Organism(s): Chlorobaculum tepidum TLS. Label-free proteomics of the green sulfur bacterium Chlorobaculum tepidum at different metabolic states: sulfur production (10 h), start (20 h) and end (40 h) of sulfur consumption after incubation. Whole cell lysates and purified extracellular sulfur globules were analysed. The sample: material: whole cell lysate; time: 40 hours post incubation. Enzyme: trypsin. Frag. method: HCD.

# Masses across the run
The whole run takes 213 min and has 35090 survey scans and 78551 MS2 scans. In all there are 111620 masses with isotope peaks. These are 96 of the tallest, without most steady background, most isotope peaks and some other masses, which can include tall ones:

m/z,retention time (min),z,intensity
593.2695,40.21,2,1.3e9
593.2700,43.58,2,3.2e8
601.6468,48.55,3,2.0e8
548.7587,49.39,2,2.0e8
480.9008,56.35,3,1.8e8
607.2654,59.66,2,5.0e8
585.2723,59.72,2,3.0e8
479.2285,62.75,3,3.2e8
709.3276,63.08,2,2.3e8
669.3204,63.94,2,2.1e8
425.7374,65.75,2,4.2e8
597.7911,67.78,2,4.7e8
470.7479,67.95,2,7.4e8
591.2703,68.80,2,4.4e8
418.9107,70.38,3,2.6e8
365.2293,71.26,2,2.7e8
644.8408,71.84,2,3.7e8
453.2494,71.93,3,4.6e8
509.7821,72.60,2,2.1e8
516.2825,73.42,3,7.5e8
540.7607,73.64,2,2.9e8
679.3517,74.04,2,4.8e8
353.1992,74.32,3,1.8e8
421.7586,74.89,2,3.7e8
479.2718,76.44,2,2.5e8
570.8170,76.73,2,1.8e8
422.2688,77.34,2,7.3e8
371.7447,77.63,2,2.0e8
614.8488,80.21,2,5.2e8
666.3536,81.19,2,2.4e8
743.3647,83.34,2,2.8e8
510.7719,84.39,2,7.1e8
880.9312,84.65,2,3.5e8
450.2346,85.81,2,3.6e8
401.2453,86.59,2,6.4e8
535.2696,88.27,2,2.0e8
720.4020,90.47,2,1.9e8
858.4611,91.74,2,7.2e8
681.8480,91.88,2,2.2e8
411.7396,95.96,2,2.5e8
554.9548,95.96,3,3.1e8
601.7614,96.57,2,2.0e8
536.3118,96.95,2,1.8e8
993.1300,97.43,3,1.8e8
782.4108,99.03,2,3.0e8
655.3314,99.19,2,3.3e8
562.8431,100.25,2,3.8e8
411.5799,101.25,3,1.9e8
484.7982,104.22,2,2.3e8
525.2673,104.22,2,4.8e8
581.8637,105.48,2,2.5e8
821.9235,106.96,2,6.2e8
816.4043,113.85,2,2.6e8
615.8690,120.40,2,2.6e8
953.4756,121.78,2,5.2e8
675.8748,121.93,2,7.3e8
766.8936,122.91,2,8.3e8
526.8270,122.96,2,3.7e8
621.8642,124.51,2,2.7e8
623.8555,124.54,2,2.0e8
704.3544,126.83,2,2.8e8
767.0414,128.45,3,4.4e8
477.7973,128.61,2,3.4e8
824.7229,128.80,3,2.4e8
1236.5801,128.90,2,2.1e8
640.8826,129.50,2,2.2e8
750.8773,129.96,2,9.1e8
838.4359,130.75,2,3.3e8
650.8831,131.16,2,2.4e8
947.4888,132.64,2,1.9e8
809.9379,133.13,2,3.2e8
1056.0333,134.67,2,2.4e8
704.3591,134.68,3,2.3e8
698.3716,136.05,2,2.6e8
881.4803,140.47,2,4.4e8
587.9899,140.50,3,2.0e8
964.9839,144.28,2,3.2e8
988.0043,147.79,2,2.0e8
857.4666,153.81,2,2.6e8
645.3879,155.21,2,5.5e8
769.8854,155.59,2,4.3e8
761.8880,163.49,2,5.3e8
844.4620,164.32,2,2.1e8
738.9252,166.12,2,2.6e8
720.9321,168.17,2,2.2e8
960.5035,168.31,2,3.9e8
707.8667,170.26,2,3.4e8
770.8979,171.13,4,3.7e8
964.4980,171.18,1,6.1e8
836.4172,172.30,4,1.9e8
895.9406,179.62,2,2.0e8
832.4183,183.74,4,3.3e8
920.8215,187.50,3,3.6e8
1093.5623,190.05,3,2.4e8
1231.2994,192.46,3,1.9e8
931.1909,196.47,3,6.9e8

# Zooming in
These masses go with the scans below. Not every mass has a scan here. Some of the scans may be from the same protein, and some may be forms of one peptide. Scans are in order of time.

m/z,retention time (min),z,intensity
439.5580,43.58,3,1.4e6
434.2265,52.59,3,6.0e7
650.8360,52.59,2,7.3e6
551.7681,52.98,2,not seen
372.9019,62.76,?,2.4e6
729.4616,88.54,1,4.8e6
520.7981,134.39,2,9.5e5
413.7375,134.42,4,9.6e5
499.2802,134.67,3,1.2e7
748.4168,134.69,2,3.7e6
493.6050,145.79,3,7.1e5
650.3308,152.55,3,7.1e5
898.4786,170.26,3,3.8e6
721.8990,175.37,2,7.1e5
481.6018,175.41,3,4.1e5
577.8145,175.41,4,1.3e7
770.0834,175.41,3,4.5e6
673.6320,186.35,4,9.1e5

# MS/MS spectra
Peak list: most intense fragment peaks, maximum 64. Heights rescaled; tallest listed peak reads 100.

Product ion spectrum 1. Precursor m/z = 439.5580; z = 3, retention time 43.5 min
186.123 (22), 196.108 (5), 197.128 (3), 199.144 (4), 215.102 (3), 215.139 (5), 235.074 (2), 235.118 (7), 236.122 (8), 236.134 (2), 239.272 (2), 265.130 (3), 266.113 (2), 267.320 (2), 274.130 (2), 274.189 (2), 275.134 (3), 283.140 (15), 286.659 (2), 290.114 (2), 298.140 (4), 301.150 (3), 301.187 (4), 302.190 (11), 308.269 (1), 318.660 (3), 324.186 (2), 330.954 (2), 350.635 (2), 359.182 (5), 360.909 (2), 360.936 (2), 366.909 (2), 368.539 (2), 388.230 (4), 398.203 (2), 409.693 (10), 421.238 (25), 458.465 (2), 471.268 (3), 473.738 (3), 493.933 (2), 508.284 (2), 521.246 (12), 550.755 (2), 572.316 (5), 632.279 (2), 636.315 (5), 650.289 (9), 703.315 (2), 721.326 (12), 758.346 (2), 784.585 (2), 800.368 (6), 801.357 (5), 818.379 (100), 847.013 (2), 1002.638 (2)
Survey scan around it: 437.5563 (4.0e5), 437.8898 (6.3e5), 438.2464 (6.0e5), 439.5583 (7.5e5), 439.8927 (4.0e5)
Interpretation: VVDGKPAEGSW[+15.9949]R (likely)
Ion assignments: 186.123 is internal GK; 199.144 is b2; 215.102 is internal VD; 290.114 is internal SW[+15.9949]; 298.140 is internal PAE; 301.150 is internal DGK; 359.182 is y2-H2O; 398.203 is internal DGKP; 409.693 is y7++; 473.738 is y8++; 521.246 is y4; 550.755 is y10-H2O++; 632.279 is y5-H2O; 650.289 is y5; 703.315 is y6-H2O; 721.326 is y6; 800.368 is y7-H2O; 801.357 is y7-NH3; 818.379 is y7

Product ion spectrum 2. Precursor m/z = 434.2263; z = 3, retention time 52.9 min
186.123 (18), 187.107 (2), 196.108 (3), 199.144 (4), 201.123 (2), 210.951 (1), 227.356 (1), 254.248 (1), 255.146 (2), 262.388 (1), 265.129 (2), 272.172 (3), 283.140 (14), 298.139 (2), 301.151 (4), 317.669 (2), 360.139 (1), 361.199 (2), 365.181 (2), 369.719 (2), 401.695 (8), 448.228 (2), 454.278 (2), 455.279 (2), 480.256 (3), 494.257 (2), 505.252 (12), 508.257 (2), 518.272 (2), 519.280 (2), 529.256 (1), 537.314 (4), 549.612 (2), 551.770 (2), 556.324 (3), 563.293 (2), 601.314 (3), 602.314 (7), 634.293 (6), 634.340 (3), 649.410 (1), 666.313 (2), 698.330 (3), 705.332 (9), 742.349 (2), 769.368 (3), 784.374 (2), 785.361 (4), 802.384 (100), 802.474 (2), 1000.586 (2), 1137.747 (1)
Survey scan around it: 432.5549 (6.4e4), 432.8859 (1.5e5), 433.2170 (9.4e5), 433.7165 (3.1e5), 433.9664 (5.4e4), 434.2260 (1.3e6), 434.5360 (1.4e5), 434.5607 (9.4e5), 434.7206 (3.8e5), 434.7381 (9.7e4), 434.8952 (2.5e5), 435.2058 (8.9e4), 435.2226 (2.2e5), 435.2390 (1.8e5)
Interpretation: VVDGKPAEGSWR (confident)
Ion assignments: 186.123 is internal GK; 199.144 is b2; 298.139 is internal PAE; 301.151 is internal DGK; 361.199 is y2; 401.695 is y7++; 448.228 is y3; 494.257 is y9++; 505.252 is y4; 551.770 is y10++; 634.293 is y5; 705.332 is y6; 784.374 is y7-H2O; 785.361 is y7-NH3; 802.384 is y7

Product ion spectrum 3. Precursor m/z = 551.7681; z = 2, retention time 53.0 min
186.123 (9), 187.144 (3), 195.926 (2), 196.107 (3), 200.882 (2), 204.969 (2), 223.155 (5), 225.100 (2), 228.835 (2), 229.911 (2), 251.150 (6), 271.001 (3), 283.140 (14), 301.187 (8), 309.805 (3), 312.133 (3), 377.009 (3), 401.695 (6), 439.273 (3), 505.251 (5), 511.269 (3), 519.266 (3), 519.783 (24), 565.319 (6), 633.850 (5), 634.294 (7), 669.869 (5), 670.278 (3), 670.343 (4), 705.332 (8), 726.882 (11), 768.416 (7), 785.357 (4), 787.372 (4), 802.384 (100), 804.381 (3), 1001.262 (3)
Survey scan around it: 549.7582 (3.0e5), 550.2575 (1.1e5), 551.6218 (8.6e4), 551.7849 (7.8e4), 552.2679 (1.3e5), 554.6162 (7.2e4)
Relative to scan 2, the neutral mass is about 198.14 Da lighter. The peaks in common include that scan's y4, y5, y6, y7 and y7++.
Interpretation: DGKPAEGSWR (probable)
Ion assignments: 186.123 is internal GK; 283.140 is b3-H2O; 401.695 is y7++; 505.251 is y4; 634.294 is y5; 705.332 is y6; 785.357 is y7-NH3; 802.384 is y7

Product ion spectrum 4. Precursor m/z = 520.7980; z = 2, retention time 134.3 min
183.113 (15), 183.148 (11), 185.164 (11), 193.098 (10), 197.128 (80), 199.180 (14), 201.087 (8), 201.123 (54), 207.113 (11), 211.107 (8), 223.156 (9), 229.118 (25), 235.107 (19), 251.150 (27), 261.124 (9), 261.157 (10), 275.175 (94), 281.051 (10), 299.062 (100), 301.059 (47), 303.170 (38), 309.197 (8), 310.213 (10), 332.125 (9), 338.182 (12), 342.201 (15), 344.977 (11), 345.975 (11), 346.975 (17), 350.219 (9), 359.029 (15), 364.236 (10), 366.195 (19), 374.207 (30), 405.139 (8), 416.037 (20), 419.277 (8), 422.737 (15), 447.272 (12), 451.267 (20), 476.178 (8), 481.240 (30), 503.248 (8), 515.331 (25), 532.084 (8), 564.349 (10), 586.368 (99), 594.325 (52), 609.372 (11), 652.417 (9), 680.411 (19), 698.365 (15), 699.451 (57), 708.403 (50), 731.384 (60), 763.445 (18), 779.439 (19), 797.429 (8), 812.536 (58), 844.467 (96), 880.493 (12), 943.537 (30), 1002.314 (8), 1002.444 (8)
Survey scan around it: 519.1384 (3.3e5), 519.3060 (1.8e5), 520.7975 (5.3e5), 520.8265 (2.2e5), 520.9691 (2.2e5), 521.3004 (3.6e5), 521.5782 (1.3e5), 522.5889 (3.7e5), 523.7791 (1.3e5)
Interpretation: PVLHLNGYK (confident)
Ion assignments: 197.128 is b2; 310.213 is b3; 350.219 is internal VLH; 364.236 is internal LHL; 366.195 is y6++; 419.277 is a4; 422.737 is y7++; 447.272 is b4; 481.240 is y4; 594.325 is y5; 731.384 is y6; 844.467 is y7; 943.537 is y8

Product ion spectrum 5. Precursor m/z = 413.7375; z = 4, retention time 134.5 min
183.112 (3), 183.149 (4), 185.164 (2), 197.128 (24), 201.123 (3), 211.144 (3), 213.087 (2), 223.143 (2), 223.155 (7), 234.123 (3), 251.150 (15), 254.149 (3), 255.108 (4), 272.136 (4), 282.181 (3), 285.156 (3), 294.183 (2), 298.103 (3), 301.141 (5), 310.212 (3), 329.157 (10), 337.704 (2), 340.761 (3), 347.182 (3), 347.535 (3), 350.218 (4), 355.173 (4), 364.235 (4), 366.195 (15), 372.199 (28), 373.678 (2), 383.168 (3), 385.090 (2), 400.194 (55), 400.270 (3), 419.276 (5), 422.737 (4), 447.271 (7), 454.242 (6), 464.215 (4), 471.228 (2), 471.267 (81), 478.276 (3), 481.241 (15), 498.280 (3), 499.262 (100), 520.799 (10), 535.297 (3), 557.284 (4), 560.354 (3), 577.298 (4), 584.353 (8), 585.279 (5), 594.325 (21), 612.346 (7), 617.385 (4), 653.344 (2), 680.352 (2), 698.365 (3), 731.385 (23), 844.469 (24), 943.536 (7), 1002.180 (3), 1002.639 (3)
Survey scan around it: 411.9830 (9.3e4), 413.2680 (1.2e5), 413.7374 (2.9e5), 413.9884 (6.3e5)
Compared with scan 4, this peptide measures about 611.34 Da heavier. Recurring here: scan 4's y4, y5, y6, y6++, y7, y7++ and y8.
Interpretation: RDGAVLPVLHLNGYK (confident)
Ion assignments: 183.149 is internal LP-CO; 197.128 is internal PV; 211.144 is internal LP; 223.155 is internal LH-CO; 251.150 is internal LH; 255.108 is b2-NH3; 272.136 is b2; 285.156 is internal LNG; 310.212 is internal VLP; 329.157 is b3; 347.535 is y9+++; 350.218 is internal VLH; 364.235 is internal LHL; 366.195 is y6++; 372.199 is a4; 383.168 is b4-NH3; 400.194 is b4; 422.737 is y7++; 447.271 is internal PVLH; 464.215 is y4-NH3; 471.267 is a5; 478.276 is internal LHLN; 481.241 is y4; 499.262 is b5; 520.799 is y9++; 560.354 is internal PVLHL; 577.298 is y5-NH3; 584.353 is a6; 594.325 is y5; 612.346 is b6; 731.385 is y6; 844.469 is y7; 943.536 is y8

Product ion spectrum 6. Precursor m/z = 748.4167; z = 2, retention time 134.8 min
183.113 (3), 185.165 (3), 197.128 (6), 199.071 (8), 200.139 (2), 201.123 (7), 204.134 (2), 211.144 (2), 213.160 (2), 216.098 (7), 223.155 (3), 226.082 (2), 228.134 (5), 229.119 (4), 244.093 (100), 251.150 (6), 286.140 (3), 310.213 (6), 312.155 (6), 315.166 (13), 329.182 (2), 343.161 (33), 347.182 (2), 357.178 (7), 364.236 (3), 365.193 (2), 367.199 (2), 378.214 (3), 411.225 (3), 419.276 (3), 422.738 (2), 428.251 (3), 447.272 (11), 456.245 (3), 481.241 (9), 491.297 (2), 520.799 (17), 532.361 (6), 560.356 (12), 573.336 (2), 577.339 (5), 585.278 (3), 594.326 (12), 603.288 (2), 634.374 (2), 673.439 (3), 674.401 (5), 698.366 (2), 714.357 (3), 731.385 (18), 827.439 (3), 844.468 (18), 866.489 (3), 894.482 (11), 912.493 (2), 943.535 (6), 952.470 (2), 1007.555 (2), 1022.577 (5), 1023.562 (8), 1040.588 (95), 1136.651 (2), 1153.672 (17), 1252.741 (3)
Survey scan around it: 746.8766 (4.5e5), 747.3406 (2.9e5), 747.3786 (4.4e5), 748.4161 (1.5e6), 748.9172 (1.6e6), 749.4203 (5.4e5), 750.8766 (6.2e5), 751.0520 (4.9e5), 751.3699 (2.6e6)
Relative to scan 5, this peptide measures about 156.10 Da lighter. Shared peaks include that scan's y4, y5, y6, y7, y7++, y8 and y9++. Moved by the same mass: scan 5's b4 to 244.093 (b3 here), b5 to 343.161 (b4 here), b6 to 456.245 (b5 here).
Interpretation: DGAVLPVLHLNGYK (confident)
Ion assignments: 185.165 is internal VL-CO; 197.128 is internal PV; 200.139 is internal LN-CO; 211.144 is internal LP; 213.160 is internal VL; 216.098 is a3; 223.155 is internal LH-CO; 226.082 is b3-H2O; 228.134 is internal LN; 244.093 is b3; 251.150 is internal LH; 310.213 is internal VLP; 315.166 is a4; 343.161 is b4; 364.236 is internal LHL; 365.193 is internal HLN; 367.199 is y3; 422.738 is y7++; 428.251 is a5; 447.272 is internal PVLH; 456.245 is b5; 481.241 is y4; 520.799 is y9++; 560.356 is internal PVLHL; 577.339 is y10++; 594.326 is y5; 674.401 is internal PVLHLN; 714.357 is y6-NH3; 731.385 is y6; 827.439 is y7-NH3; 844.468 is y7; 943.535 is y8; 1023.562 is y9-NH3; 1040.588 is y9; 1136.651 is y10-NH3; 1153.672 is y10; 1252.741 is y11

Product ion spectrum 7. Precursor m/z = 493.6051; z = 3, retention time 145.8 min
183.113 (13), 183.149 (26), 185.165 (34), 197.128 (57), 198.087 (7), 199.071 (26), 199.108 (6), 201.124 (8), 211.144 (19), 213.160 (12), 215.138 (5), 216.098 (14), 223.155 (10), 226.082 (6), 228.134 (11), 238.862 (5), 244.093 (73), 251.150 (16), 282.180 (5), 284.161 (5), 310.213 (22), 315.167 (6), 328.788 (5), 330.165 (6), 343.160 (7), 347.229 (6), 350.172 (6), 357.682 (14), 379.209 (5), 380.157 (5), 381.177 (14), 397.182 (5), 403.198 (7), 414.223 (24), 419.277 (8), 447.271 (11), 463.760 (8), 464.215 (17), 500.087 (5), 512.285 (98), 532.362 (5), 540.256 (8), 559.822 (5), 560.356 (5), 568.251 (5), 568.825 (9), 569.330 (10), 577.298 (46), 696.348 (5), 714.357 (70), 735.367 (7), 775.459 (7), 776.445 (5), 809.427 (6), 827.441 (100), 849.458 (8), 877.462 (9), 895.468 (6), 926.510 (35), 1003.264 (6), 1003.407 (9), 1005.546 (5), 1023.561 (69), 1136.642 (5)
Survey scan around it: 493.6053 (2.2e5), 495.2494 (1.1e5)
Compared with scan 6, the neutral mass is about 17.03 Da lighter. The peaks in common include that scan's b3 and b4. Shifted by that mass, divided by the ion's charge: scan 6's y4 to 464.215, y5 to 577.298, y6 to 714.357, y7 to 827.441, y7++ to 414.223.
Interpretation: DGAVLPVLHLN[-17.0265]GYK (likely)
Ion assignments: 183.149 is internal LP-CO; 185.165 is internal VL-CO; 197.128 is internal PV; 211.144 is internal LP; 213.160 is internal VL; 216.098 is a3; 223.155 is internal LH-CO; 226.082 is b3-H2O; 228.134 is internal GAV; 244.093 is b3; 251.150 is internal LH; 310.213 is internal VLP; 315.167 is a4; 343.160 is b4; 350.172 is y3-NH3; 357.682 is y6++; 414.223 is y7++; 447.271 is internal PVLH; 463.760 is y8++; 464.215 is y4; 512.285 is y9++; 560.356 is internal PVLHL; 568.825 is y10++; 569.330 is y10++ isotope; 577.298 is y5; 714.357 is y6; 827.441 is y7; 926.510 is y8; 1023.561 is y9; 1136.642 is y10

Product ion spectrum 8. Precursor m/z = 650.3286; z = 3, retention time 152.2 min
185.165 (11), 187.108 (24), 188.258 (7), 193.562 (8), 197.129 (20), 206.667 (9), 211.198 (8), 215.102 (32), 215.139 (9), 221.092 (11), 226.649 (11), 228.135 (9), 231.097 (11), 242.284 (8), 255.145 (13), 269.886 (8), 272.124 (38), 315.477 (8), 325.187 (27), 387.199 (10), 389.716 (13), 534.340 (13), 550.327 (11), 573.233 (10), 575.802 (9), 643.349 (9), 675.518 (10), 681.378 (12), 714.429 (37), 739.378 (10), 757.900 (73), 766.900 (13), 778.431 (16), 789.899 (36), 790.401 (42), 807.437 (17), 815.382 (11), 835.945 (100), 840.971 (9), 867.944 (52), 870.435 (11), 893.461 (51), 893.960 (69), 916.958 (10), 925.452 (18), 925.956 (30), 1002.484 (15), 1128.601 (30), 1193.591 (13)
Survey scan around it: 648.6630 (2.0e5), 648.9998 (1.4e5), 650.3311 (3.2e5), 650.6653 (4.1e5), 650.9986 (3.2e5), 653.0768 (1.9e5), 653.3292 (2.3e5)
Interpretation: VDGVTERPMWPM[+15.9949]IVFR (confident)
Ion assignments: 187.108 is a2; 215.102 is b2; 272.124 is b3; 387.199 is internal TER; 389.716 is y6++; 534.340 is y4; 681.378 is y5; 714.429 is y6-CH4SO; 739.378 is y11++; 757.900 is y12-CH4SO++; 778.431 is y6; 789.899 is y12++; 790.401 is y12++ isotope; 835.945 is y14-CH4SO++; 867.944 is y14++; 893.461 is y15-CH4SO++; 893.960 is y15-CH4SO++ isotope; 916.958 is y15-NH3++; 925.452 is y15++; 925.956 is y15++ isotope; 1128.601 is y9-CH4SO

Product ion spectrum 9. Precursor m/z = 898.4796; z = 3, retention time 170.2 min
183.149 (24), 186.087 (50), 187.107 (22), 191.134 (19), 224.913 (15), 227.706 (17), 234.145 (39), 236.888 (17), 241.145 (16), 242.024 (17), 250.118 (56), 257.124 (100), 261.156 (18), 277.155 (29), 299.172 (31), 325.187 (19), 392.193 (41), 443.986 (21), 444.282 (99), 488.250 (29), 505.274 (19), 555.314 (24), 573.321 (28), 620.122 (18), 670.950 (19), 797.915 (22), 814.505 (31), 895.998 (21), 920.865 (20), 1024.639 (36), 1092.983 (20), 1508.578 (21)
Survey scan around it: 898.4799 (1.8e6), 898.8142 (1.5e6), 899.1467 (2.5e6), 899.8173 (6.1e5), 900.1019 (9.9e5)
Interpretation: AANYLSVGQIYLM[+15.9949]DNPLLKEPLSK (probable)
Ion assignments: 234.145 is y2; 257.124 is b3; 299.172 is internal GQI; 325.187 is internal NPL; 444.282 is y4; 555.314 is y5-H2O; 573.321 is y5; 814.505 is y7; 1024.639 is y9

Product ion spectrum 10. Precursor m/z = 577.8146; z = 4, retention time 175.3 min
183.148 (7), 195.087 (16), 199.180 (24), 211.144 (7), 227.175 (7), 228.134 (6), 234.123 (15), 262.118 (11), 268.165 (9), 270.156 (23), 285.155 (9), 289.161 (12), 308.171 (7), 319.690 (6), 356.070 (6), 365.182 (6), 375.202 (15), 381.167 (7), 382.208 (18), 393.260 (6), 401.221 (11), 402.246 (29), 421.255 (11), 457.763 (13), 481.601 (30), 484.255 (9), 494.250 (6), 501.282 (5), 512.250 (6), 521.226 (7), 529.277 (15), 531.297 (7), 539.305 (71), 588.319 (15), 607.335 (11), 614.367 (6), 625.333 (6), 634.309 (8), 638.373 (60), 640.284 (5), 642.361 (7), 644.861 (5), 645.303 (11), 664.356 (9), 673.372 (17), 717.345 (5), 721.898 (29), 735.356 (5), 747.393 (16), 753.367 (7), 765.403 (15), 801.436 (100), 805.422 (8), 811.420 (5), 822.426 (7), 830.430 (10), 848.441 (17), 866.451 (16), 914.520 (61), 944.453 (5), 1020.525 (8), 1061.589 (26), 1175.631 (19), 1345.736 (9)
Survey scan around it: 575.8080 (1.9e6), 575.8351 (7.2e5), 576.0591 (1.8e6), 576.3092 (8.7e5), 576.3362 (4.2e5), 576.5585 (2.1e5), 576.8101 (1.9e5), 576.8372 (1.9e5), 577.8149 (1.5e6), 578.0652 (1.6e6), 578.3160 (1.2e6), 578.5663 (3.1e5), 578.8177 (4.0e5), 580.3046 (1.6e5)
Interpretation: LLGHWGTTPGLNFLYVHLNR (confident)
Ion assignments: 195.087 is internal GH; 199.180 is a2; 227.175 is b2; 228.134 is internal LN; 234.123 is internal NF-CO; 262.118 is internal NF; 268.165 is internal PGL; 270.156 is y4++; 285.155 is internal GLN; 289.161 is y2; 308.171 is internal LGH; 319.690 is y5++; 375.202 is internal LNF; 381.167 is internal GHW; 382.208 is internal PGLN; 393.260 is a4; 401.221 is y6++; 402.246 is y3; 421.255 is b4; 457.763 is y7++; 481.601 is y12+++; 494.250 is internal LGHW; 529.277 is internal PGLNF; 531.297 is y8++; 539.305 is y4; 588.319 is y9++; 607.335 is b5; 638.373 is y5; 642.361 is internal PGLNFL; 644.861 is y10++; 664.356 is b6; 673.372 is y11++; 721.898 is y12++; 747.393 is b7-H2O; 765.403 is b7; 801.436 is y6; 848.441 is b8-H2O; 866.451 is b8; 914.520 is y7; 1020.525 is b10; 1061.589 is y8; 1175.631 is y9; 1345.736 is y11

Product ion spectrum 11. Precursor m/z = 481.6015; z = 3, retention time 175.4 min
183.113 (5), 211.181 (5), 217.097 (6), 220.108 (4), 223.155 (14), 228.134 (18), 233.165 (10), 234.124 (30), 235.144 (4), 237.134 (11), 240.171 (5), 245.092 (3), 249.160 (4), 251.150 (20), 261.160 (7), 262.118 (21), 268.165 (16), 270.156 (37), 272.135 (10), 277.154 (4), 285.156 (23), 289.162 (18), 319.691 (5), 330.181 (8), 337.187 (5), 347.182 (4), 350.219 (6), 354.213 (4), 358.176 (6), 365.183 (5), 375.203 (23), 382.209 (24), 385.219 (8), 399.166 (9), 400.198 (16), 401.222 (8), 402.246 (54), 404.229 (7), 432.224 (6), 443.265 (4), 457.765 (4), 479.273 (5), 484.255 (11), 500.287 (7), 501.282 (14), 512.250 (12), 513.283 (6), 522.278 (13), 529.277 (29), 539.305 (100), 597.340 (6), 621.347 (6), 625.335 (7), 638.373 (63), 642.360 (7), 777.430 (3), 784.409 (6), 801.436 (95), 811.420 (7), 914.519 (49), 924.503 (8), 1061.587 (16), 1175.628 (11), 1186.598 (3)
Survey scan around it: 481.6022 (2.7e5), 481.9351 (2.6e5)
Against scan 10, the neutral mass is about 865.45 Da lighter. The two peak together, so the shorter may have broken off the longer in the ion source. Recurring here: scan 10's y5, y5++, y6, y6++, y7, y7++, y8 and y9.
Interpretation: PGLNFLYVHLNR (confident)
Ion assignments: 223.155 is internal HL-CO; 228.134 is internal LN; 233.165 is internal FL-CO; 234.124 is internal NF-CO; 237.134 is internal VH; 240.171 is a3; 249.160 is internal LY-CO; 251.150 is internal HL; 261.160 is internal FL; 262.118 is internal NF; 268.165 is b3; 270.156 is y4++; 272.135 is y2-NH3; 277.154 is internal LY; 285.156 is internal GLN; 289.162 is y2; 319.691 is y5++; 350.219 is internal VHL; 354.213 is a4; 365.183 is b4-NH3; 375.203 is internal LNF; 382.209 is b4; 385.219 is y3-NH3; 400.198 is internal YVH; 401.222 is y6++; 402.246 is y3; 432.224 is internal GLNF; 457.765 is y7++; 501.282 is a5; 512.250 is b5-NH3; 513.283 is internal LYVH; 522.278 is y4-NH3; 529.277 is b5; 539.305 is y4; 621.347 is y5-NH3; 625.335 is b6-NH3; 638.373 is y5; 642.360 is b6; 784.409 is y6-NH3; 801.436 is y6; 914.519 is y7; 1061.587 is y8; 1175.628 is y9

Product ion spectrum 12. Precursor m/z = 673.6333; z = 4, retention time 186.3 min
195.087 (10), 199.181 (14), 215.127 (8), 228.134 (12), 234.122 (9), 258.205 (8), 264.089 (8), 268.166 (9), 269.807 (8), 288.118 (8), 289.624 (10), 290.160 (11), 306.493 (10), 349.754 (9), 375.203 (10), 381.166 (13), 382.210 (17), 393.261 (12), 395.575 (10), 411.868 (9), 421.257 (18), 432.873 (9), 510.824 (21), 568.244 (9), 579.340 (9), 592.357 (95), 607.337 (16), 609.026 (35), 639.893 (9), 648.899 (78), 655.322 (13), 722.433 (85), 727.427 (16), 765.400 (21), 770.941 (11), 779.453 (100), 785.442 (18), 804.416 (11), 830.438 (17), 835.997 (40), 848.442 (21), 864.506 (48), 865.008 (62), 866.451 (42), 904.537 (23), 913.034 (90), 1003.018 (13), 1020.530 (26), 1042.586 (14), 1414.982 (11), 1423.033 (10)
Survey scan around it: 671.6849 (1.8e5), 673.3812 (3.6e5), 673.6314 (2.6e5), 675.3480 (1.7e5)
Interpretation: LLGHWGTTPGLNFLYVHLNRIIR as its M+1 isotope (confident)
Ion assignments: 195.087 is internal GH; 199.181 is a2; 228.134 is internal LN; 268.166 is internal PGL; 375.203 is internal LNF; 381.166 is internal GHW; 382.210 is internal PGLN; 393.261 is a4; 421.257 is b4; 510.824 is y8++; 579.340 is a5; 592.357 is y9++; 607.337 is b5; 609.026 is y15+++; 648.899 is y10++; 722.433 is y11++; 765.400 is b7; 770.941 is y12-NH3++; 779.453 is y12++; 835.997 is y13++; 848.442 is b8-H2O; 864.506 is y14++; 865.008 is y14++ isotope; 866.451 is b8; 913.034 is y15++; 1020.530 is b10; 1042.586 is y18++

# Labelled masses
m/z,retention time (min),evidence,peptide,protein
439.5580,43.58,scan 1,VVDGKPAEGSW[+15.9949]R (uncertain),"CT1524, if the peptide is right"
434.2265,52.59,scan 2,VVDGKPAEGSWR,CT1524
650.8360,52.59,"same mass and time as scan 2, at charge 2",VVDGKPAEGSWR,CT1524
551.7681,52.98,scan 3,DGKPAEGSWR,CT1524
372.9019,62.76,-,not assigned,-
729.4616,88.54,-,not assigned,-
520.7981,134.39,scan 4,PVLHLNGYK,CT1524
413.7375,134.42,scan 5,RDGAVLPVLHLNGYK,CT1524
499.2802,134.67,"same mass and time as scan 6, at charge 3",DGAVLPVLHLNGYK,CT1524
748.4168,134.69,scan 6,DGAVLPVLHLNGYK,CT1524
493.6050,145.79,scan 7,DGAVLPVLHLN[-17.0265]GYK (uncertain),"CT1524, if the peptide is right"
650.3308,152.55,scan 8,VDGVTERPMWPM[+15.9949]IVFR,CT1524
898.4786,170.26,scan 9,AANYLSVGQIYLM[+15.9949]DNPLLKEPLSK,CT1524
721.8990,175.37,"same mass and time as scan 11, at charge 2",PGLNFLYVHLNR,CT1524
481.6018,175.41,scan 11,PGLNFLYVHLNR,CT1524
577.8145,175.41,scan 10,LLGHWGTTPGLNFLYVHLNR,CT1524
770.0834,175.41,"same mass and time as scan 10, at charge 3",LLGHWGTTPGLNFLYVHLNR,CT1524
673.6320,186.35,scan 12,LLGHWGTTPGLNFLYVHLNRIIR as its M+1 isotope,CT1524

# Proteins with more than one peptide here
- Scans 2, 3, 4, 5, 6, 8, 9, 10, 11 and 12: 10 peptides of Probable phosphoketolase (CT1524, Q8KCA0). These scans cover residues 22-45, 52-74, 195-209, 270-285 and 295-306 of its 791 residues. Scans 1 and 7 may belong here too.